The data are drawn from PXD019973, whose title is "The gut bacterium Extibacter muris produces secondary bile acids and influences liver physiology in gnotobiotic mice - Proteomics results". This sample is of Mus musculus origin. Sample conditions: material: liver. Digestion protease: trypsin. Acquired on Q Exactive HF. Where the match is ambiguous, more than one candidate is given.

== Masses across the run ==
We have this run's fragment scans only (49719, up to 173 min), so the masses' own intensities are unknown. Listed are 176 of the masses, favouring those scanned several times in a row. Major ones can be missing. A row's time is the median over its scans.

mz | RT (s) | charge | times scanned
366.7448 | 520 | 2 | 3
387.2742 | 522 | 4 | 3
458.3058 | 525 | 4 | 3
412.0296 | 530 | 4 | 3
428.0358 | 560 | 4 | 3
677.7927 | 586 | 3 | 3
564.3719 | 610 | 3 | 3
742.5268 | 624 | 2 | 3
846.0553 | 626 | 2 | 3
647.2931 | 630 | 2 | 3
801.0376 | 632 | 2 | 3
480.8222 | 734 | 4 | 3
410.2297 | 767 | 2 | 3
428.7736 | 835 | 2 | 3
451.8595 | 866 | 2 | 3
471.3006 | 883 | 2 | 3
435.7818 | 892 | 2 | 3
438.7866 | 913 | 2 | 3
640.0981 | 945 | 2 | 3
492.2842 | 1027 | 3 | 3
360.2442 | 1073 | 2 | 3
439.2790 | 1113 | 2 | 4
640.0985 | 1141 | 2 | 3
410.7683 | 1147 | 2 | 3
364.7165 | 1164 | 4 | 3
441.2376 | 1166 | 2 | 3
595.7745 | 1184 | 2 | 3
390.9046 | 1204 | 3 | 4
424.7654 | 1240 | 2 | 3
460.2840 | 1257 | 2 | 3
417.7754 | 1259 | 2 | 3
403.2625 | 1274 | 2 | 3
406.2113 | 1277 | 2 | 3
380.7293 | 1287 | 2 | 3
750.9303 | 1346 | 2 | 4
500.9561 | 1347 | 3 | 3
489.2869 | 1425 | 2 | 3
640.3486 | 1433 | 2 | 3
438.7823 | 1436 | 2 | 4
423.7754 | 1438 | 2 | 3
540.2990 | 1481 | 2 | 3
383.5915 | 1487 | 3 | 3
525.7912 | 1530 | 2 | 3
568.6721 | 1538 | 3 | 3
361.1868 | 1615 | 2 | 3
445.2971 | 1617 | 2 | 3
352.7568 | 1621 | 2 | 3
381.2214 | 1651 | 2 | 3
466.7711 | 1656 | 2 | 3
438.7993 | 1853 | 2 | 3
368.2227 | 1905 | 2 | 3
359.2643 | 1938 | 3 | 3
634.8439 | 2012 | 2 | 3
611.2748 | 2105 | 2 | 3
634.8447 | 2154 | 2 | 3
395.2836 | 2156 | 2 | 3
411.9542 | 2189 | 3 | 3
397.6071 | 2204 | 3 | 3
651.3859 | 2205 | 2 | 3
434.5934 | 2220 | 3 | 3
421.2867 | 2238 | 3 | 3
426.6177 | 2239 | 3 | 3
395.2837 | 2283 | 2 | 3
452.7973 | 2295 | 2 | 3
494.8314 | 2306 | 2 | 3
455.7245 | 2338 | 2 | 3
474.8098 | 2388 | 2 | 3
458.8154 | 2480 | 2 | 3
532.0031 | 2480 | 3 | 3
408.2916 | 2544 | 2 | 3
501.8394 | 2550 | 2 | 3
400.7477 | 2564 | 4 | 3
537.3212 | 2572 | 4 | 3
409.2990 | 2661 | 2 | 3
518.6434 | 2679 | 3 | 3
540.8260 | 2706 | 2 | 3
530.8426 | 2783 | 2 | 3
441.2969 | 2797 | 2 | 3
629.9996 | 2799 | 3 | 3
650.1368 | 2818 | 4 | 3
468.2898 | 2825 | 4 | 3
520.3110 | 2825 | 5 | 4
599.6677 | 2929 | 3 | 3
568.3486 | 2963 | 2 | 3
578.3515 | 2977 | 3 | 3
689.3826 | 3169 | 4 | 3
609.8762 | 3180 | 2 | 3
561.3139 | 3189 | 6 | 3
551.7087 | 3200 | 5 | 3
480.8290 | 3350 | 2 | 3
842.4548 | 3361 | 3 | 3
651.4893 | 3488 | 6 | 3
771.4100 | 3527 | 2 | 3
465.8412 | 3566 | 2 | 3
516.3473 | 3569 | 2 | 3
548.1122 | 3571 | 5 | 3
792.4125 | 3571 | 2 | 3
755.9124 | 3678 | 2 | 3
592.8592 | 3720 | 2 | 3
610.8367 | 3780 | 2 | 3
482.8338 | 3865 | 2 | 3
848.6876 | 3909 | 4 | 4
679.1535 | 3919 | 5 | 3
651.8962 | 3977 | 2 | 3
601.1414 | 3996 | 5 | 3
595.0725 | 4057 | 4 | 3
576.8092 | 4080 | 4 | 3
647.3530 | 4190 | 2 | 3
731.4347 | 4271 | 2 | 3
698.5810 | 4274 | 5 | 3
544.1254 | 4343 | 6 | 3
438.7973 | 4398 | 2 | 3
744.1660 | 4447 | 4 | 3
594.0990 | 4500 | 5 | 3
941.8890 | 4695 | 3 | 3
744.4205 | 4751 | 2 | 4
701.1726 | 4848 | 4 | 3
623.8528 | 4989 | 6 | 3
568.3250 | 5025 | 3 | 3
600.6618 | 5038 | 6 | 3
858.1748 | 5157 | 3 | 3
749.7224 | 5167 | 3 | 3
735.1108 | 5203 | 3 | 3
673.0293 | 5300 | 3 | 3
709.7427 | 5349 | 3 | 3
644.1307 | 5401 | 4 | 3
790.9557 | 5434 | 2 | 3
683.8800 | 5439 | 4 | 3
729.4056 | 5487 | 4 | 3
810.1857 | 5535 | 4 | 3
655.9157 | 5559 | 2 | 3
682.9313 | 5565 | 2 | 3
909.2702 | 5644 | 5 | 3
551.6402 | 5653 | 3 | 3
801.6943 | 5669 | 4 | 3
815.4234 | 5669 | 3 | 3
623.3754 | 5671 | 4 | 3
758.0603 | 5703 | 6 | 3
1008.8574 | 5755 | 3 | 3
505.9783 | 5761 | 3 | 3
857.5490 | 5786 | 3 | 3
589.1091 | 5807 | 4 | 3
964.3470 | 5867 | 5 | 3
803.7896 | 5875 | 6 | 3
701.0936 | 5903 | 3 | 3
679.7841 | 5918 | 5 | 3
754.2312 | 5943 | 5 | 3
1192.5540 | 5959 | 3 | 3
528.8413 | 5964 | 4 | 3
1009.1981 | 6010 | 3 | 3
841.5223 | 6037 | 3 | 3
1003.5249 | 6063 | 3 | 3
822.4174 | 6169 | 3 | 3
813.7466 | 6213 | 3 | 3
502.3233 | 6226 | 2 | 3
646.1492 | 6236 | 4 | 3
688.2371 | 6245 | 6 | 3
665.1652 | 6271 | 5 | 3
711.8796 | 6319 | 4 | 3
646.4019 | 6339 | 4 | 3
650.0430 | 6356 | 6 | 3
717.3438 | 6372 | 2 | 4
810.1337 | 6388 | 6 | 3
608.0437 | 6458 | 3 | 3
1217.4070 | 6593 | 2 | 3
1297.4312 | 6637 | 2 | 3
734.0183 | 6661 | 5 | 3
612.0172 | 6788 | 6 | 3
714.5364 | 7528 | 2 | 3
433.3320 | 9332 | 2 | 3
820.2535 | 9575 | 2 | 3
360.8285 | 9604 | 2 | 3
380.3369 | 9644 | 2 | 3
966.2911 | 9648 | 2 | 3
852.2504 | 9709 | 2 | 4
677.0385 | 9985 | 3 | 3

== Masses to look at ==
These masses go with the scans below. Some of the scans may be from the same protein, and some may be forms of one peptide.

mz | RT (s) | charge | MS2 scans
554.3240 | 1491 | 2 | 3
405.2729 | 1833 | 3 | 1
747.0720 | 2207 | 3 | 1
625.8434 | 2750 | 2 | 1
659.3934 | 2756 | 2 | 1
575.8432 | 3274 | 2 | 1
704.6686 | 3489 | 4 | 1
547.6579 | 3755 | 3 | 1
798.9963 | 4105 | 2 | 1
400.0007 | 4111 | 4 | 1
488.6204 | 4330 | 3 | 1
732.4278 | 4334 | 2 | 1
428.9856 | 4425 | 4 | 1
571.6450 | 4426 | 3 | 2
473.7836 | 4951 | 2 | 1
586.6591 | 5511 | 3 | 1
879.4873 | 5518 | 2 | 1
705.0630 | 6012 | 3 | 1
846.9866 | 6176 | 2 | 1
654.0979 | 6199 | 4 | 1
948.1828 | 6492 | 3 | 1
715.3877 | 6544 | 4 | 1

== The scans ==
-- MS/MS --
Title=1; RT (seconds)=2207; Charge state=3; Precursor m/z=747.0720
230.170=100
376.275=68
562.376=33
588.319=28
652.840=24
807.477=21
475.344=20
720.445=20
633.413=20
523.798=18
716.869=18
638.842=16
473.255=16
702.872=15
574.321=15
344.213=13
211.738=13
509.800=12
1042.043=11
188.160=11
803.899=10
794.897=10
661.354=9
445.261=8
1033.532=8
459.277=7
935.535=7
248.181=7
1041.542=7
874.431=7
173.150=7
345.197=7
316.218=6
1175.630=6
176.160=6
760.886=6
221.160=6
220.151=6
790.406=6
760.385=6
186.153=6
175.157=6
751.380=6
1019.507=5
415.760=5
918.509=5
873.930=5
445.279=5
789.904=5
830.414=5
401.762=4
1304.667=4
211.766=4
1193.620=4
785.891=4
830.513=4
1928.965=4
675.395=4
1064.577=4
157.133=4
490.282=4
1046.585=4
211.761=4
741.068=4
Peptide: (+229.16)-NEK(+229.16)SEEEQSSASVK(+229.16) 99%
Protein: Heterogeneous nuclear ribonucleoproteins C1/C2 (Hnrnpc, Q9Z204)
Peak annotations: 230.170 tag ion, 316.218 a1, 344.213 b1, 376.275 y1, 415.760 b3++, 445.261 a2, 459.277 b4++, 473.255 b2, 475.344 y2, 523.798 b5++, 562.376 y3, 588.319 b6++, 633.413 y4, 652.840 b7++, 716.869 b8++, 720.445 y5, 741.068 p-H2O+++, 751.380 b9-H2O++, 760.385 b9++, 760.886 b9++ iso1, 794.897 b10-H2O++, 803.899 b10++, 807.477 y6, 830.414 b11-H2O++, 830.513 b3, 873.930 b12-H2O++, 874.431 b12-H2O++ iso1, 918.509 y7-NH3, 935.535 y7, 1046.585 b5, 1064.577 y8, 1175.630 b6, 1193.620 y9, 1304.667 b7

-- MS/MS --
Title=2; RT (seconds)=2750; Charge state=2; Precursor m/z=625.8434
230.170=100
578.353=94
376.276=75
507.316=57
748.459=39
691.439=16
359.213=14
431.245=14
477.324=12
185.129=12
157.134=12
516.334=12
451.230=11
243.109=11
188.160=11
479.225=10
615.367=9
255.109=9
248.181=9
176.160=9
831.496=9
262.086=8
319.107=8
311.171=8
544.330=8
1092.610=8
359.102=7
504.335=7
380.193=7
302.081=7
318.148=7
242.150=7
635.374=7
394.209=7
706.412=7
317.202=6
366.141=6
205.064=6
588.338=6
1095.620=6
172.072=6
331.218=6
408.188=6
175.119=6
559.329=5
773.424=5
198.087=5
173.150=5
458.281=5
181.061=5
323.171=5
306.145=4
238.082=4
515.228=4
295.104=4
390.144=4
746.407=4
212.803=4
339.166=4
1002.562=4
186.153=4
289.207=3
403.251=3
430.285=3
Peptide: IAGNM(+15.99)GLAMK(+229.16) 99%
Protein: Sterol carrier protein 2 (Scp2, P32020)
Peak annotations: 157.134 a2, 172.072 int(GN), 185.129 b2, 205.064 int(M(+15.99)G), 230.170 tag ion, 242.150 b3, 243.109 int(AGN), 262.086 int(NM(+15.99)), 318.148 int(M(+15.99)GL), 319.107 int(GNM(+15.99)), 339.166 b4-NH3, 376.276 y1, 390.144 int(AGNM(+15.99)), 507.316 y2, 578.353 y3, 691.439 y4, 748.459 y5, 831.496 y6-CH4SO, 1002.562 y8-CH4SO

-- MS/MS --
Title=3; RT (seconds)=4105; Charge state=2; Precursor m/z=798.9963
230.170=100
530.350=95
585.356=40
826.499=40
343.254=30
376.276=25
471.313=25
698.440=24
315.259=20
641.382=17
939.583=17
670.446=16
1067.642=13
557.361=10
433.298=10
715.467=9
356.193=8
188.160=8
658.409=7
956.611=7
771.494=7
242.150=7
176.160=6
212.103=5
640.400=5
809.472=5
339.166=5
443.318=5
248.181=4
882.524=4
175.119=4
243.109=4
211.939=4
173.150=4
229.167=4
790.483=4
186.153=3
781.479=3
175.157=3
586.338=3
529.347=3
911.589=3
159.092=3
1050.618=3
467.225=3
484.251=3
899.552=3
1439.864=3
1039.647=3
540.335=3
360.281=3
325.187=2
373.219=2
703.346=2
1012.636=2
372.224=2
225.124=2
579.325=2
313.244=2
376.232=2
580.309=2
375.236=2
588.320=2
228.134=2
Peptide: (+229.16)-LQNLQLQPGK(+229.16) 99%
Protein: Sterol carrier protein 2 (Scp2, P32020)
Peak annotations: 228.134 int(NL), 230.170 tag ion, 242.150 int(LQ), 243.109 int(QN), 315.259 a1, 343.254 b1, 356.193 int(QNL), 376.276 y1, 433.298 y2, 443.318 a2, 471.313 b2, 484.251 int(QNLQ), 530.350 y3, 557.361 a3, 585.356 b3, 640.400 y4-H2O, 641.382 y4-NH3, 658.409 y4, 670.446 a4, 698.440 b4, 771.494 y5, 790.483 p-NH3++, 809.472 b5-NH3, 826.499 b5, 882.524 y6-NH3, 899.552 y6, 911.589 a6, 939.583 b6, 1012.636 y7, 1039.647 a7, 1050.618 b7-NH3, 1067.642 b7

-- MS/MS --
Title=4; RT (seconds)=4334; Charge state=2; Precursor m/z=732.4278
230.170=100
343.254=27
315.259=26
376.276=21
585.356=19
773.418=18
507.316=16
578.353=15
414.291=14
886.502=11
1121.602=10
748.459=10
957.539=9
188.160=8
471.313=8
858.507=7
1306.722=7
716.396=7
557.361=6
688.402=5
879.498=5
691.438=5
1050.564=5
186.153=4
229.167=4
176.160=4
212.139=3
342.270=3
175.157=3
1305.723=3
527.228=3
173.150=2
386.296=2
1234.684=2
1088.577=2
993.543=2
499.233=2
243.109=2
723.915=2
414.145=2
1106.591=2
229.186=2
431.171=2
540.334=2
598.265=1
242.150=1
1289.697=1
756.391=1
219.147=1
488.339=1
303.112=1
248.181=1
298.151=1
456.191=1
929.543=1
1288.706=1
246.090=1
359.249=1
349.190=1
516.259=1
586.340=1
Relative to scan 2, this peptide measures about 213.17 Da heavier. Shared peaks include scan 2's y1, y2, y3, y4 and y5.
Peptide: (+229.16)-IAGNMGLAMK(+229.16) 99%
Protein: Sterol carrier protein 2 (Scp2, P32020)
Peak annotations: 230.170 tag ion, 242.150 int(GLA), 243.109 int(AGN), 246.090 int(NM), 303.112 int(GNM), 315.259 a1, 343.254 b1, 359.249 y1-NH3, 376.276 y1, 386.296 a2, 414.291 b2, 471.313 b3, 507.316 y2, 557.361 a4, 578.353 y3, 585.356 b4, 688.402 a5, 691.438 y4, 716.396 b5, 723.915 p-NH3++, 748.459 y5, 756.391 b6-NH3, 773.418 b6, 858.507 a7, 879.498 y6, 886.502 b7, 929.543 a8, 957.539 b8, 993.543 y7, 1050.564 y8, 1088.577 b9, 1121.602 y9

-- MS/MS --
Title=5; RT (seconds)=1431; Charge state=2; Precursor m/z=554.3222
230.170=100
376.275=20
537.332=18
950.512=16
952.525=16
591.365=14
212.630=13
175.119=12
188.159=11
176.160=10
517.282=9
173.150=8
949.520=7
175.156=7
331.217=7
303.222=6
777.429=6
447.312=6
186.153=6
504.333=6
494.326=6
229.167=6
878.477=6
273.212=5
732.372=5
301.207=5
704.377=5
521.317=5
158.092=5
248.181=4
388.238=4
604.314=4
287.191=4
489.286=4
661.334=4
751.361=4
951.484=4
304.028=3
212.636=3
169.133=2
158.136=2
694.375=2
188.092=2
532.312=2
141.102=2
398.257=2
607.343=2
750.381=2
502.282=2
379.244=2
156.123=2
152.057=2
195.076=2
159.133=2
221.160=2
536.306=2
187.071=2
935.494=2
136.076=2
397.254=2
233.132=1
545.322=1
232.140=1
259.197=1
Peptide: (+229.16)-TGESGAK(+229.16) 99%
Protein: Isobutyryl-CoA dehydrogenase, mitochondrial (Acad8, D3YTT4)
Peak annotations: 230.170 tag ion, 303.222 a1, 331.217 b1, 376.275 y1, 388.238 b2, 447.312 y2, 489.286 a3, 504.333 y3, 517.282 b3, 545.322 p-H2O++, 591.365 y4, 604.314 b4, 661.334 b5, 704.377 a6, 732.372 b6, 777.429 y6

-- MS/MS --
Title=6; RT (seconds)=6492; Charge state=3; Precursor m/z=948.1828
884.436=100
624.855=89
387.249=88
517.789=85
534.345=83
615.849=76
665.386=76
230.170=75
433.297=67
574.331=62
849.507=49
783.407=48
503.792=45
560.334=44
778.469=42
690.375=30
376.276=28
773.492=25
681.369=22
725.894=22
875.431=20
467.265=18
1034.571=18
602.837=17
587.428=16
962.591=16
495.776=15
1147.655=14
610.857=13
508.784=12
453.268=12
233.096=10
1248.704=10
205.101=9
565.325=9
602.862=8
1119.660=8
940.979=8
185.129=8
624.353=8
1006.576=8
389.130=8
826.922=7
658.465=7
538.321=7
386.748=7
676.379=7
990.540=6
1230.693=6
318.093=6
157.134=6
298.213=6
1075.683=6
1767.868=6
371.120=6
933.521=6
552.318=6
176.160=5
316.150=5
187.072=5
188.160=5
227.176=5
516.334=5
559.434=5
Peptide: (+229.16)-K(+229.16)ADC(+57.02)TITMADSDLLALMTGK(+229.16) 99%
Protein: Sterol carrier protein 2 (Scp2, P32020)
Peak annotations: 157.134 int(LA-CO), 185.129 int(LA), 187.072 int(AD), 205.101 int(TM-CO), 227.176 int(LL), 230.170 tag ion, 233.096 int(TM), 298.213 int(LLA), 316.150 int(SDL), 318.093 int(DSD), 376.276 y1, 387.249 b3++, 389.130 int(ADSD), 433.297 y2, 467.265 b4++, 508.784 b5-H2O++, 516.334 y3-H2O, 517.789 b5++, 534.345 y3, 559.434 a1, 565.325 b6-H2O++, 574.331 b6++, 587.428 b1, 615.849 b7-H2O++, 624.855 b7++, 658.465 b2, 665.386 y4, 681.369 b8-H2O++, 690.375 b8++, 725.894 b9++, 773.492 b3, 778.469 y5, 783.407 b10++, 826.922 b11++, 849.507 y6, 875.431 b12-H2O++, 884.436 b12++, 933.521 b4, 940.979 b13++, 962.591 y7, 1006.576 a5, 1034.571 b5, 1075.683 y8, 1119.660 a6, 1147.655 b6, 1230.693 b7-H2O, 1248.704 b7, 1767.868 b12

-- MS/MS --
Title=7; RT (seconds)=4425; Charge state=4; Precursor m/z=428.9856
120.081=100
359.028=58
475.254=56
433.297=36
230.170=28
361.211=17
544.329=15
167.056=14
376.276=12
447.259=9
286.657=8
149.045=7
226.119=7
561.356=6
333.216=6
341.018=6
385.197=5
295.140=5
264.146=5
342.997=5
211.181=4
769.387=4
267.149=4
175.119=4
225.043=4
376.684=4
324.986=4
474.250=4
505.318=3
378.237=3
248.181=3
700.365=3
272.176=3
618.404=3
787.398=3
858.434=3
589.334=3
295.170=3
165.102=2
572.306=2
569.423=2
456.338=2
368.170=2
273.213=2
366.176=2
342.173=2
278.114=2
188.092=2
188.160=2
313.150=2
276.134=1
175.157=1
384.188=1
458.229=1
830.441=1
Peptide: (+229.16)-MNPQSAFFQGK(+229.16) 99%
Protein: Sterol carrier protein 2 (Scp2, P32020)
Peak annotations: 120.081 imm(F), 226.119 int(PQ), 230.170 tag ion, 276.134 int(FQ), 295.140 int(PQS-H2O), 313.150 int(PQS), 333.216 a1, 361.211 b1, 376.276 y1, 384.188 int(PQSA), 433.297 y2, 447.259 a2, 458.229 b2-NH3, 475.254 b2, 544.329 y3-NH3, 561.356 y3, 572.306 b3, 700.365 b4, 769.387 b5-H2O, 787.398 b5, 830.441 a6, 858.434 b6

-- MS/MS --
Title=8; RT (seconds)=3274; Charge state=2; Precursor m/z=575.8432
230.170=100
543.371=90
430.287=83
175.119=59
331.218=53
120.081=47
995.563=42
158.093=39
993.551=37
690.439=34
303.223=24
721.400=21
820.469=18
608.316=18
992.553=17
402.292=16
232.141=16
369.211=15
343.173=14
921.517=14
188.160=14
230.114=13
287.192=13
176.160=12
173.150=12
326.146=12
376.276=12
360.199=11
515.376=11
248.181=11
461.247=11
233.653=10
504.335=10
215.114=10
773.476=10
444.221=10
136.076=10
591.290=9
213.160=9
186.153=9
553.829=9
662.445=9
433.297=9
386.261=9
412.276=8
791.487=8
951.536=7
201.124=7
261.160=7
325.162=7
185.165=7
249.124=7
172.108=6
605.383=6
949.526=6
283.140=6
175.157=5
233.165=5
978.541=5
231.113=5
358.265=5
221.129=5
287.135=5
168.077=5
Peptide: (+229.16)-TVIFTQGR 99%
Protein: Adenosine kinase (Adk, P55264)
Peak annotations: 120.081 imm(F), 158.093 y1-NH3, 175.119 y1, 185.165 int(VI-CO), 213.160 int(VI), 215.114 y2-NH3, 221.129 int(FT-CO), 230.114 int(TQ), 230.170 tag ion, 231.113 int(FT-H2O), 232.141 y2, 233.165 int(IF-CO), 249.124 int(FT), 261.160 int(IF), 287.135 int(TQG), 303.223 a1, 331.218 b1, 343.173 y3-NH3, 360.199 y3, 402.292 a2, 412.276 b2-H2O, 430.287 b2, 444.221 y4-NH3, 461.247 y4, 515.376 a3, 543.371 b3, 591.290 y5-NH3, 608.316 y5, 662.445 a4, 690.439 b4, 721.400 y6, 773.476 b5-H2O, 791.487 b5, 820.469 y7

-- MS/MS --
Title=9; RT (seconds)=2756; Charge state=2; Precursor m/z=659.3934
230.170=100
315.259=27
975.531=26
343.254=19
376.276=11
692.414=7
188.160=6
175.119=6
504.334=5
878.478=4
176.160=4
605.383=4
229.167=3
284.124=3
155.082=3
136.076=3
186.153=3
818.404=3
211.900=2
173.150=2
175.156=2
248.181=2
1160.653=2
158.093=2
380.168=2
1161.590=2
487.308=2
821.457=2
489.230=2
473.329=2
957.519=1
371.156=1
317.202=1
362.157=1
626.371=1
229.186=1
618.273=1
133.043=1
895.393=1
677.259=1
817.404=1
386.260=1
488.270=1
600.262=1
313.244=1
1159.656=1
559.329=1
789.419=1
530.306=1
Peptide: (+229.16)-IPGESTQK(+229.16) 99%
Protein: Omega-amidase NIT2 (Nit2, Q9JHW2)
Peak annotations: 230.170 tag ion, 284.124 int(PGE), 315.259 a1, 343.254 b1, 371.156 int(PGES), 376.276 y1, 487.308 y2-NH3, 488.270 y7++, 504.334 y2, 600.262 int(PGESTQ), 605.383 y3, 626.371 b4, 692.414 y4, 821.457 y5, 878.478 y6, 957.519 y7-H2O, 975.531 y7

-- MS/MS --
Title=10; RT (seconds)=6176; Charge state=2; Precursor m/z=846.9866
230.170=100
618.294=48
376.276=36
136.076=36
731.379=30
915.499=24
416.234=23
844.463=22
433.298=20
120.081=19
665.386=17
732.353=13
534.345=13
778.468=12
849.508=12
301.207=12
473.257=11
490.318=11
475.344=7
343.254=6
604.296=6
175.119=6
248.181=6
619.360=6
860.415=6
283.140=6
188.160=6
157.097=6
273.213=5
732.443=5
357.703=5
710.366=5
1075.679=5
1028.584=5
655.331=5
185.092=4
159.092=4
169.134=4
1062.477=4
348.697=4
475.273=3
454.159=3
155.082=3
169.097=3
Compared with scan 6, this peptide measures about 1149.57 Da lighter. Shared peaks include scan 6's y1, y2, y3, y4, y5, y6 and y8. Shifted by that mass: scan 6's b12 to 618.294 (b4 here).
Peptide: (+229.16)-ADSDLLALMTGK(+229.16) 99%
Protein: Sterol carrier protein 2 (Scp2, P32020)
Peak annotations: 230.170 tag ion, 273.213 a1, 301.207 b1, 376.276 y1, 416.234 b2, 433.298 y2, 475.273 a3, 534.345 y3, 618.294 b4, 665.386 y4, 731.379 b5, 778.468 y5, 844.463 b6, 849.508 y6, 915.499 b7, 1028.584 b8, 1075.679 y8

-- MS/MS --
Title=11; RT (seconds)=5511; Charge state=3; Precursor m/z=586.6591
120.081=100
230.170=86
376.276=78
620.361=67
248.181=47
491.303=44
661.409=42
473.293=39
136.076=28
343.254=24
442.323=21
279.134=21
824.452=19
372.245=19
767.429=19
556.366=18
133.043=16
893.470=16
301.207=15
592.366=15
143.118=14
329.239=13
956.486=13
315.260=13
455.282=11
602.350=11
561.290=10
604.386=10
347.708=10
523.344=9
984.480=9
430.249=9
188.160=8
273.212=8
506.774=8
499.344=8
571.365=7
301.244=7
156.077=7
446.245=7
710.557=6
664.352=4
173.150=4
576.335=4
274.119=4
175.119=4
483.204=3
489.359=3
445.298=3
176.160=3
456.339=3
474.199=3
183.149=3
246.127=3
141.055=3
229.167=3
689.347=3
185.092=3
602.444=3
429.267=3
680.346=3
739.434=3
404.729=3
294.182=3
Peptide: (+229.16)-AATFFGC(+57.02)IGIDK(+229.16) 99%
Protein: Adenosine kinase (Adk, P55264)
Peak annotations: 120.081 imm(F), 133.043 imm(C(cam)), 230.170 tag ion, 273.212 a1, 294.182 y3-NH3++, 301.207 b1, 372.245 b2, 376.276 y1, 445.298 a3, 455.282 b3-H2O, 473.293 b3, 491.303 y2, 592.366 a4, 602.350 b4-H2O, 604.386 y3, 620.361 b4, 661.409 y4, 739.434 a5, 767.429 b5, 824.452 b6, 956.486 a7, 984.480 b7

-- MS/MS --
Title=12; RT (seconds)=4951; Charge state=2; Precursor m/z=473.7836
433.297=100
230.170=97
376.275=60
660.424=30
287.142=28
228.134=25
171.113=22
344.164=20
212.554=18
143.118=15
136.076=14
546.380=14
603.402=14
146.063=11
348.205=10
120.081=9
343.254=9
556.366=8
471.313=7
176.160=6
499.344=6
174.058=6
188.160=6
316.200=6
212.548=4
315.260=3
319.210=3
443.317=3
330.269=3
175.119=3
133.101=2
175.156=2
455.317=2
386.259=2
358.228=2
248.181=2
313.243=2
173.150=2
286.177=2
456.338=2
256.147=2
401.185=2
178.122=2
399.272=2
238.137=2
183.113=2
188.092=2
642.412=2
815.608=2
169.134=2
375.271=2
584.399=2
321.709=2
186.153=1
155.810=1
Peptide: (+42.01)-MLGGLGK(+229.16) 99%
Protein: Protein FAM25A (Fam25a, Q8CF02)
Peak annotations: 143.118 int(LG-CO), 146.063 a1, 171.113 int(LG), 174.058 b1, 228.134 int(LGG), 230.170 tag ion, 287.142 b2, 344.164 b3, 376.275 y1, 401.185 b4, 433.297 y2, 546.380 y3, 603.402 y4, 660.424 y5

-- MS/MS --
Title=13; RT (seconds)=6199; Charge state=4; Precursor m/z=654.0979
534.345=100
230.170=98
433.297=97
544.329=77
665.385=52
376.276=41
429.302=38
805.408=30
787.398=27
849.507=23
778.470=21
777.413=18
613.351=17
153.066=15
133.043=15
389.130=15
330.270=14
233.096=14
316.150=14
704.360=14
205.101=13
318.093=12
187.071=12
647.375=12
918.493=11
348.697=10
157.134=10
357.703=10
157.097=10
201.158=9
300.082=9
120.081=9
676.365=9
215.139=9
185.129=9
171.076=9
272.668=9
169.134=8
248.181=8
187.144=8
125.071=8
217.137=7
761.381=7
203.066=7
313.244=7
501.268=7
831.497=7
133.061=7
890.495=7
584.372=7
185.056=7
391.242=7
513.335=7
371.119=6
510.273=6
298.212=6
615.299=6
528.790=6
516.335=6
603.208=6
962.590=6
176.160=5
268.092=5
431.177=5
Against scan 6, this peptide measures about 229.16 Da lighter. Shared peaks include scan 6's y1, y2, y3, y4, y5, y6 and y7. Shifted by that mass, divided by the ion's charge: scan 6's b2 to 429.302, b3 to 544.329, b3++ to 272.668, b4 to 704.360, b5 to 805.408.
Peptide: K(+229.16)ADC(+57.02)TITMADSDLLALMTGK(+229.16) 98%
Protein: Sterol carrier protein 2 (Scp2, P32020)
Peak annotations: 133.043 imm(C(cam)), 157.134 int(LA-CO), 185.056 int(DS-H2O), 185.129 int(LA), 187.071 int(AD), 187.144 int(TI-CO), 203.066 int(DS), 205.101 int(TM-CO), 215.139 int(TI), 230.170 tag ion, 233.096 int(TM), 272.668 b3++, 298.212 int(LLA), 300.082 int(DSD-H2O), 316.150 int(SDL), 318.093 int(DSD), 330.270 a1, 376.276 y1, 389.130 int(ADSD), 429.302 b2, 431.177 int(DSDL), 433.297 y2, 501.268 b7-H2O++, 510.273 b7++, 516.335 a3, 534.345 y3, 544.329 b3, 647.375 y4-H2O, 665.385 y4, 676.365 a4, 704.360 b4, 777.413 a5, 778.470 y5, 787.398 b5-H2O, 805.408 b5, 831.497 y6-H2O, 849.507 y6, 890.495 a6, 918.493 b6, 962.590 y7

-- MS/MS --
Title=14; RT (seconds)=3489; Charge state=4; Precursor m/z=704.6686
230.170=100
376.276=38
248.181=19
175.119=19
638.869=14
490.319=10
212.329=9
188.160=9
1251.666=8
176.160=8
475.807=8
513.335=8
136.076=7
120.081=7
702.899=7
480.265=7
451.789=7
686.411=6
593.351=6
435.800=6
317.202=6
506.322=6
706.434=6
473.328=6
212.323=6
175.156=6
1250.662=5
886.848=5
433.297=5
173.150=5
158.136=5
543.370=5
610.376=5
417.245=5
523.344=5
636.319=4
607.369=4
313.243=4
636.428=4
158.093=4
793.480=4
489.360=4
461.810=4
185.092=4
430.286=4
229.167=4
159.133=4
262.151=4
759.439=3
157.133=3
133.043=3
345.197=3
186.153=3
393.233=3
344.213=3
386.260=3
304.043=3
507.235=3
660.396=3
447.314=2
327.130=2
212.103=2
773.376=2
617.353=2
Peptide: (+229.16)-YSLK(+229.16)PNDQILAEDK(+229.16)HK(+229.16) 99%
Protein: Adenosine kinase (Adk, P55264)
Peak annotations: 136.076 imm(Y), 230.170 tag ion, 327.130 int(PND), 376.276 y1, 393.233 b1, 435.800 y3++, 475.807 b4++, 480.265 b2, 513.335 y2, 593.351 b3, 638.869 b7++, 702.899 b8++, 706.434 y8++, 759.439 b9++

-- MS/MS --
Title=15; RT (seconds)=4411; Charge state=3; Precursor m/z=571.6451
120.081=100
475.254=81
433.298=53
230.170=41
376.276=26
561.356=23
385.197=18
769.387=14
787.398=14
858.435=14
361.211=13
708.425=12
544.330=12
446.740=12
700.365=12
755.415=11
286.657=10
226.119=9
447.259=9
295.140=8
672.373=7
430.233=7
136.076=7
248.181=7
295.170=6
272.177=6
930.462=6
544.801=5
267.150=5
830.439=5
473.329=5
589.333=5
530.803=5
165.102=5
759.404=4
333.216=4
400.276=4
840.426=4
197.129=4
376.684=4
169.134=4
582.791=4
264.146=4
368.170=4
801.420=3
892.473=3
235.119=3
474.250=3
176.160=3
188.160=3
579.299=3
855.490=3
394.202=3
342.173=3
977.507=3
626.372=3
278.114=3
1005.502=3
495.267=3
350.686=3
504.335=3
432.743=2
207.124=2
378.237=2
The same neutral mass as scan 7, at another charge and at about the same time. Recurring here: scan 7's b1, b2, b4, b5, b6, y1, y2 and y3.
Peptide: (+229.16)-MNPQSAFFQGK(+229.16) 99%
Protein: Sterol carrier protein 2 (Scp2, P32020)
Peak annotations: 120.081 imm(F), 226.119 int(PQ), 230.170 tag ion, 333.216 a1, 361.211 b1, 376.276 y1, 433.298 y2, 447.259 a2, 475.254 b2, 544.330 y3-NH3, 561.356 y3, 672.373 a4, 700.365 b4, 708.425 y4, 759.404 a5, 769.387 b5-H2O, 787.398 b5, 830.439 a6, 840.426 b6-H2O, 855.490 y5, 858.435 b6, 977.507 a7, 1005.502 b7

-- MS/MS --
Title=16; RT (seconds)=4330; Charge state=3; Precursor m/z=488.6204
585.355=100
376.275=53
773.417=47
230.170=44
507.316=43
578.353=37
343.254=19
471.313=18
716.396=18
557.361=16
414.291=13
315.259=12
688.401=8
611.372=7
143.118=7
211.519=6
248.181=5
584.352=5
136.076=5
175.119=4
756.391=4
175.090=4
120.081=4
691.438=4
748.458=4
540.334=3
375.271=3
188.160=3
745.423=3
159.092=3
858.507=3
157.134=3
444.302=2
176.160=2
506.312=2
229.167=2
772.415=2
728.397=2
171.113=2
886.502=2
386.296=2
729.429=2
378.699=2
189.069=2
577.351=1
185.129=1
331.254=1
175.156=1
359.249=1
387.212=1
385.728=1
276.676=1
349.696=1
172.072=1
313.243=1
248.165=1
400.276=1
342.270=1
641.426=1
The same neutral mass as scan 4, in a different charge state and at about the same time. The peaks in common include scan 4's b5, b6, b7, y1, y2, y3, y4 and y5.
Peptide: (+229.16)-IAGNMGLAMK(+229.16) 99%
Protein: Sterol carrier protein 2 (Scp2, P32020)
Peak annotations: 143.118 int(GL-CO), 157.134 int(LA-CO), 171.113 int(GL), 172.072 int(GN), 185.129 int(LA), 189.069 int(MG), 230.170 tag ion, 315.259 a1, 343.254 b1, 359.249 y1-NH3, 376.275 y1, 386.296 a2, 414.291 b2, 471.313 b3, 507.316 y2, 557.361 a4, 578.353 y3, 585.355 b4, 688.401 a5, 691.438 y4, 716.396 b5, 745.423 a6, 748.458 y5, 756.391 b6-NH3, 773.417 b6, 858.507 a7, 886.502 b7

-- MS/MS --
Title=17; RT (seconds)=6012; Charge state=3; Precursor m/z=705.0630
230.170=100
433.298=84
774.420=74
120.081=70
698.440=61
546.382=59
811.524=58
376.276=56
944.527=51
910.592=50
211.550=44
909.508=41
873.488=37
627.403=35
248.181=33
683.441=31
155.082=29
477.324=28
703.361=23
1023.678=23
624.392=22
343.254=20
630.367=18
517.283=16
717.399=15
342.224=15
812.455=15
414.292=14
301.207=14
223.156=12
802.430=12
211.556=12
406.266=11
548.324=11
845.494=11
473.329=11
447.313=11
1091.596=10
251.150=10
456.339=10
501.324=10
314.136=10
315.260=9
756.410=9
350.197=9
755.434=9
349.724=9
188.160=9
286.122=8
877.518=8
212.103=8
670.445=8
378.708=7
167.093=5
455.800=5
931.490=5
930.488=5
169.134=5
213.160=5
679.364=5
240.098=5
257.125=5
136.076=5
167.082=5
Peptide: (+229.16)-AISESGVAFIPGMFTK(+229.16) 99%
Protein: Carboxylesterase 1F (Ces1f, Q91WU0)
Peak annotations: 120.081 imm(F), 230.170 tag ion, 286.122 int(PGM), 301.207 b1, 376.276 y1, 414.292 b2, 473.329 a3, 477.324 y2, 501.324 b3, 624.392 y3, 630.367 b4, 717.399 b5, 755.434 y4, 756.410 b6-H2O, 774.420 b6, 812.455 y5, 845.494 a7, 873.488 b7, 909.508 y6, 944.527 b8, 1091.596 b9
Further peaks fit a co-eluting peptide: (+229.16)-LLGNAIVIVLGHHLGK(+229.16), charge 3, m/z 704.79; its peaks: 433.298 y2, 456.339 b2, 546.382 y3, 627.403 b4, 683.441 y4, 698.440 b5, 811.524 b6, 877.518 y6, 910.592 b7, 1023.678 b8

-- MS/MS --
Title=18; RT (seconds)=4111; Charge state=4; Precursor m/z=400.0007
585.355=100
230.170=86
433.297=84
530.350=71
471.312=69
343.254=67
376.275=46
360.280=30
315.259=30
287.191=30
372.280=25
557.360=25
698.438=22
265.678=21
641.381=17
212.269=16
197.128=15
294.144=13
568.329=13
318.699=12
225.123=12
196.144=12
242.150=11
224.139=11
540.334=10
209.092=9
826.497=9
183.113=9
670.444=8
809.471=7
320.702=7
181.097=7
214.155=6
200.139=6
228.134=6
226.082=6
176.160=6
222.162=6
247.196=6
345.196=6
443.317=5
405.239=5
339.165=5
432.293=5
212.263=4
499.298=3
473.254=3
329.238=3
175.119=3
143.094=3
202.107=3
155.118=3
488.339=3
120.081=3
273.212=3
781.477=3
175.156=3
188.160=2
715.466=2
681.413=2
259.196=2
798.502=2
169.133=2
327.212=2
The same neutral mass as scan 3, in a different charge state and at about the same time. Recurring here: scan 3's b1, b2, b3, b4, b5, y1, y2 and y3.
Peptide: (+229.16)-LQNLQLQPGK(+229.16) 99%
Protein: Sterol carrier protein 2 (Scp2, P32020)
Peak annotations: 200.139 int(NL-CO), 214.155 int(LQ-CO), 228.134 int(NL), 230.170 tag ion, 242.150 int(LQ), 265.678 y3++, 315.259 a1, 343.254 b1, 376.275 y1, 433.297 y2, 443.317 a2, 471.312 b2, 530.350 y3, 557.360 a3, 568.329 b3-NH3, 585.355 b3, 641.381 y4-NH3, 670.444 a4, 681.413 b4-NH3, 698.438 b4, 798.502 a5, 809.471 b5-NH3, 826.497 b5

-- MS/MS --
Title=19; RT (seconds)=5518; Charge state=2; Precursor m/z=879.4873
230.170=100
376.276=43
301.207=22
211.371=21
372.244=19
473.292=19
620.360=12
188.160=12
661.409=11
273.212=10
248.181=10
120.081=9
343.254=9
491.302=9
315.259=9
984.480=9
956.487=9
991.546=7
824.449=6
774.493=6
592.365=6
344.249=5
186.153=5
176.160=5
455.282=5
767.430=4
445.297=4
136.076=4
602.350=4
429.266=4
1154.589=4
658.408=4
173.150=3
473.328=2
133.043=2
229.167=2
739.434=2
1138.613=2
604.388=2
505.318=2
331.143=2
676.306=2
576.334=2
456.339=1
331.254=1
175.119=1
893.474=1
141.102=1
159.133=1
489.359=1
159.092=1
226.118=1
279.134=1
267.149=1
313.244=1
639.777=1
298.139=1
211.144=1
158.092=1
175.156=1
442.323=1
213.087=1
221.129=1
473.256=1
Same neutral mass as scan 11, in a different charge state and at about the same time. The peaks in common include scan 11's b4, b5, b6, b7, y1, y2, y3 and y4.
Peptide: (+229.16)-AATFFGC(+57.02)IGIDK(+229.16) 99%
Protein: Adenosine kinase (Adk, P55264)
Peak annotations: 120.081 imm(F), 133.043 imm(C(cam)), 230.170 tag ion, 273.212 a1, 301.207 b1, 331.143 int(GC(+57.02)I), 344.249 a2, 372.244 b2, 376.276 y1, 445.297 a3, 455.282 b3-H2O, 473.292 b3, 491.302 y2, 592.365 a4, 602.350 b4-H2O, 604.388 y3, 620.360 b4, 661.409 y4, 739.434 a5, 767.430 b5, 774.493 y5, 824.449 b6, 956.487 a7, 984.480 b7, 991.546 y7, 1138.613 y8, 1154.589 b9

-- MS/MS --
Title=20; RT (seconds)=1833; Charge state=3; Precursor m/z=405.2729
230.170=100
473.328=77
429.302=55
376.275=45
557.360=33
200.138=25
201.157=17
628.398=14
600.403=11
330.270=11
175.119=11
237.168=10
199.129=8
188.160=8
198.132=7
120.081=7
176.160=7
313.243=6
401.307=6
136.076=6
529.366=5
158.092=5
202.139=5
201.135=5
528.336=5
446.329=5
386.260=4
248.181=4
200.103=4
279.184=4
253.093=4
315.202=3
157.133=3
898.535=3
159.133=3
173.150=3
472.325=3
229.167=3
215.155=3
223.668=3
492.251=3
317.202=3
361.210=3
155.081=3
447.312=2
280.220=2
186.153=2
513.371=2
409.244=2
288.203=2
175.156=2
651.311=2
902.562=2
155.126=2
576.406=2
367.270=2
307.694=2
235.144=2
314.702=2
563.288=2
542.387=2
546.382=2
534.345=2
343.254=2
Peptide: K(+229.16)AQALPK(+229.16) 35%
Protein: Adenosine kinase (Adk, P55264), if the peptide is right
Peak annotations: 200.103 int(AQ), 215.155 b2++, 230.170 tag ion, 237.168 y2++, 279.184 b3++, 314.702 b4++, 330.270 a1, 376.275 y1, 401.307 a2, 429.302 b2, 473.328 y2, 529.366 a3, 557.360 b3, 600.403 a4, 628.398 b4

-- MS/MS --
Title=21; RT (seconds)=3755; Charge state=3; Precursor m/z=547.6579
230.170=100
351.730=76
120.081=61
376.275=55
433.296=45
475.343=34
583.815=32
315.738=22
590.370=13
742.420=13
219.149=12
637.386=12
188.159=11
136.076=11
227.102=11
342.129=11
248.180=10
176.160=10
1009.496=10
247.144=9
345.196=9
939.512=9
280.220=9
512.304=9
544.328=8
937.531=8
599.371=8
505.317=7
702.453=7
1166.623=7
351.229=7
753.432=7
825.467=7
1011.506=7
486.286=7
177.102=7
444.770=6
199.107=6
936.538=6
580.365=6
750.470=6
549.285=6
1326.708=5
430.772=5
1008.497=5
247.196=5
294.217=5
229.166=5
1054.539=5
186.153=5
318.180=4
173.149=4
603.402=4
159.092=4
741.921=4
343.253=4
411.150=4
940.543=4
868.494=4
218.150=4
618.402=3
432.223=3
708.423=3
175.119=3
Peptide: (+229.16)-K(+229.16)DWYDVK(+229.16) 99%
Protein: Small ribosomal subunit protein eS1 (Rps3a, P97351)
Peak annotations: 136.076 imm(Y), 159.092 imm(W), 230.170 tag ion, 294.217 b1++, 351.730 b2++, 376.275 y1, 444.770 b3++, 475.343 y2, 583.815 b5++, 590.370 y3, 702.453 b2, 753.432 y4, 939.512 y5, 1054.539 y6, 1166.623 b5

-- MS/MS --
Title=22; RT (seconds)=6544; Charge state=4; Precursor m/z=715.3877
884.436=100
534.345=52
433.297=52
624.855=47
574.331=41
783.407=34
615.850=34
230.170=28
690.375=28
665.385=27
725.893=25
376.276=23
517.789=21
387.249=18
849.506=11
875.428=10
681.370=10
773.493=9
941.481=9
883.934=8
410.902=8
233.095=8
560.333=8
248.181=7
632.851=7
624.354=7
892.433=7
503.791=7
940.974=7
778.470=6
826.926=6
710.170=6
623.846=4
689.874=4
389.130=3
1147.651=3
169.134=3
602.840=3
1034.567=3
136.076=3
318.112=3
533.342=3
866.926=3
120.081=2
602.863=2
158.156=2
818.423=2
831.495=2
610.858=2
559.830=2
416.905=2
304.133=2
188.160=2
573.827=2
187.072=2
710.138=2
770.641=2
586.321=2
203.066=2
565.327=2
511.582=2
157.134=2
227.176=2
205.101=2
Compared with scan 6, this peptide measures about 16.00 Da heavier. The peaks in common include scan 6's b9++, b10++, b11++, b12++, b13++, y1, y2 and y3.
Peptide: (+229.16)-K(+229.16)ADC(+57.02)TITMADSDLLALM(+15.99)TGK(+229.16) 70% or (+229.16)-K(+229.16)ADC(+57.02)TITM(+15.99)ADSDLLALMTGK(+229.16) 25%
The peaks do not settle the modification site.
Protein: Sterol carrier protein 2 (Scp2, P32020)
Peak annotations for the leading candidate: 187.072 int(AD), 203.066 int(DS), 205.101 int(TM-CO), 227.176 int(LL), 230.170 tag ion, 233.095 int(TM), 304.133 int(TMA), 318.112 int(MAD), 376.276 y1, 387.249 b3++, 389.130 int(ADSD), 433.297 y2, 517.789 b5++, 534.345 y3, 565.327 b6-H2O++, 574.331 b6++, 615.850 b7-H2O++, 624.855 b7++, 690.375 b8++, 725.893 b9++, 773.493 b3, 783.407 b10++, 826.926 b11++, 875.428 b12-H2O++, 884.436 b12++, 940.974 b13++, 941.481 b13++ iso1, 1034.567 b5, 1147.651 b6

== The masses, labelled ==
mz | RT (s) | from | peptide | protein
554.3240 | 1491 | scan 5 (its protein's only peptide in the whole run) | (+229.16)-TGESGAK(+229.16) | Acad8 (rests on one peptide)
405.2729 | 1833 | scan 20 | K(+229.16)AQALPK(+229.16) (only a guess) | Adk, if the peptide is right
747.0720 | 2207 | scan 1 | (+229.16)-NEK(+229.16)SEEEQSSASVK(+229.16) | Hnrnpc
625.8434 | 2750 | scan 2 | IAGNM(+15.99)GLAMK(+229.16) | Scp2
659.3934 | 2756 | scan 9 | (+229.16)-IPGESTQK(+229.16) | Nit2
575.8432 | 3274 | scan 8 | (+229.16)-TVIFTQGR | Adk
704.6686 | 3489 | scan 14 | (+229.16)-YSLK(+229.16)PNDQILAEDK(+229.16)HK(+229.16) | Adk
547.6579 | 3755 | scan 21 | (+229.16)-K(+229.16)DWYDVK(+229.16) | Rps3a
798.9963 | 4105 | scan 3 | (+229.16)-LQNLQLQPGK(+229.16) | Scp2
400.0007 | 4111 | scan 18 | (+229.16)-LQNLQLQPGK(+229.16) | Scp2
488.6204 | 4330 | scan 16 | (+229.16)-IAGNMGLAMK(+229.16) | Scp2
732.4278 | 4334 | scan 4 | (+229.16)-IAGNMGLAMK(+229.16) | Scp2
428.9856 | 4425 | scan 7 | (+229.16)-MNPQSAFFQGK(+229.16) | Scp2
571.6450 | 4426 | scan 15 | (+229.16)-MNPQSAFFQGK(+229.16) | Scp2
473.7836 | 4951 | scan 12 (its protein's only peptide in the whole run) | (+42.01)-MLGGLGK(+229.16) | Fam25a (rests on one peptide)
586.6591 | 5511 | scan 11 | (+229.16)-AATFFGC(+57.02)IGIDK(+229.16) | Adk
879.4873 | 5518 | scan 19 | (+229.16)-AATFFGC(+57.02)IGIDK(+229.16) | Adk
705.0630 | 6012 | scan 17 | (+229.16)-AISESGVAFIPGMFTK(+229.16) | Ces1f
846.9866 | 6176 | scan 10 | (+229.16)-ADSDLLALMTGK(+229.16) | Scp2
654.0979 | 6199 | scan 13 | K(+229.16)ADC(+57.02)TITMADSDLLALMTGK(+229.16) | Scp2
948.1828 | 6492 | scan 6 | (+229.16)-K(+229.16)ADC(+57.02)TITMADSDLLALMTGK(+229.16) | Scp2
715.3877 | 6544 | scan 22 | (+229.16)-K(+229.16)ADC(+57.02)TITMADSDLLALM(+15.99)TGK(+229.16) (site uncertain) | Scp2

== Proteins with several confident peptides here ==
- Scans 2, 3, 4, 6, 7, 10, 13, 15, 16, 18 and 22: 5 peptides of Sterol carrier protein 2 (Scp2, P32020). These scans cover residues 492-522 and 525-544 of its 547 residues.
- Scans 8, 11, 14 and 19: 3 peptides of Adenosine kinase (Adk, P55264). These scans cover residues 47-62, 99-110 and 277-284 of its 361 residues. Scan 20 may belong here too.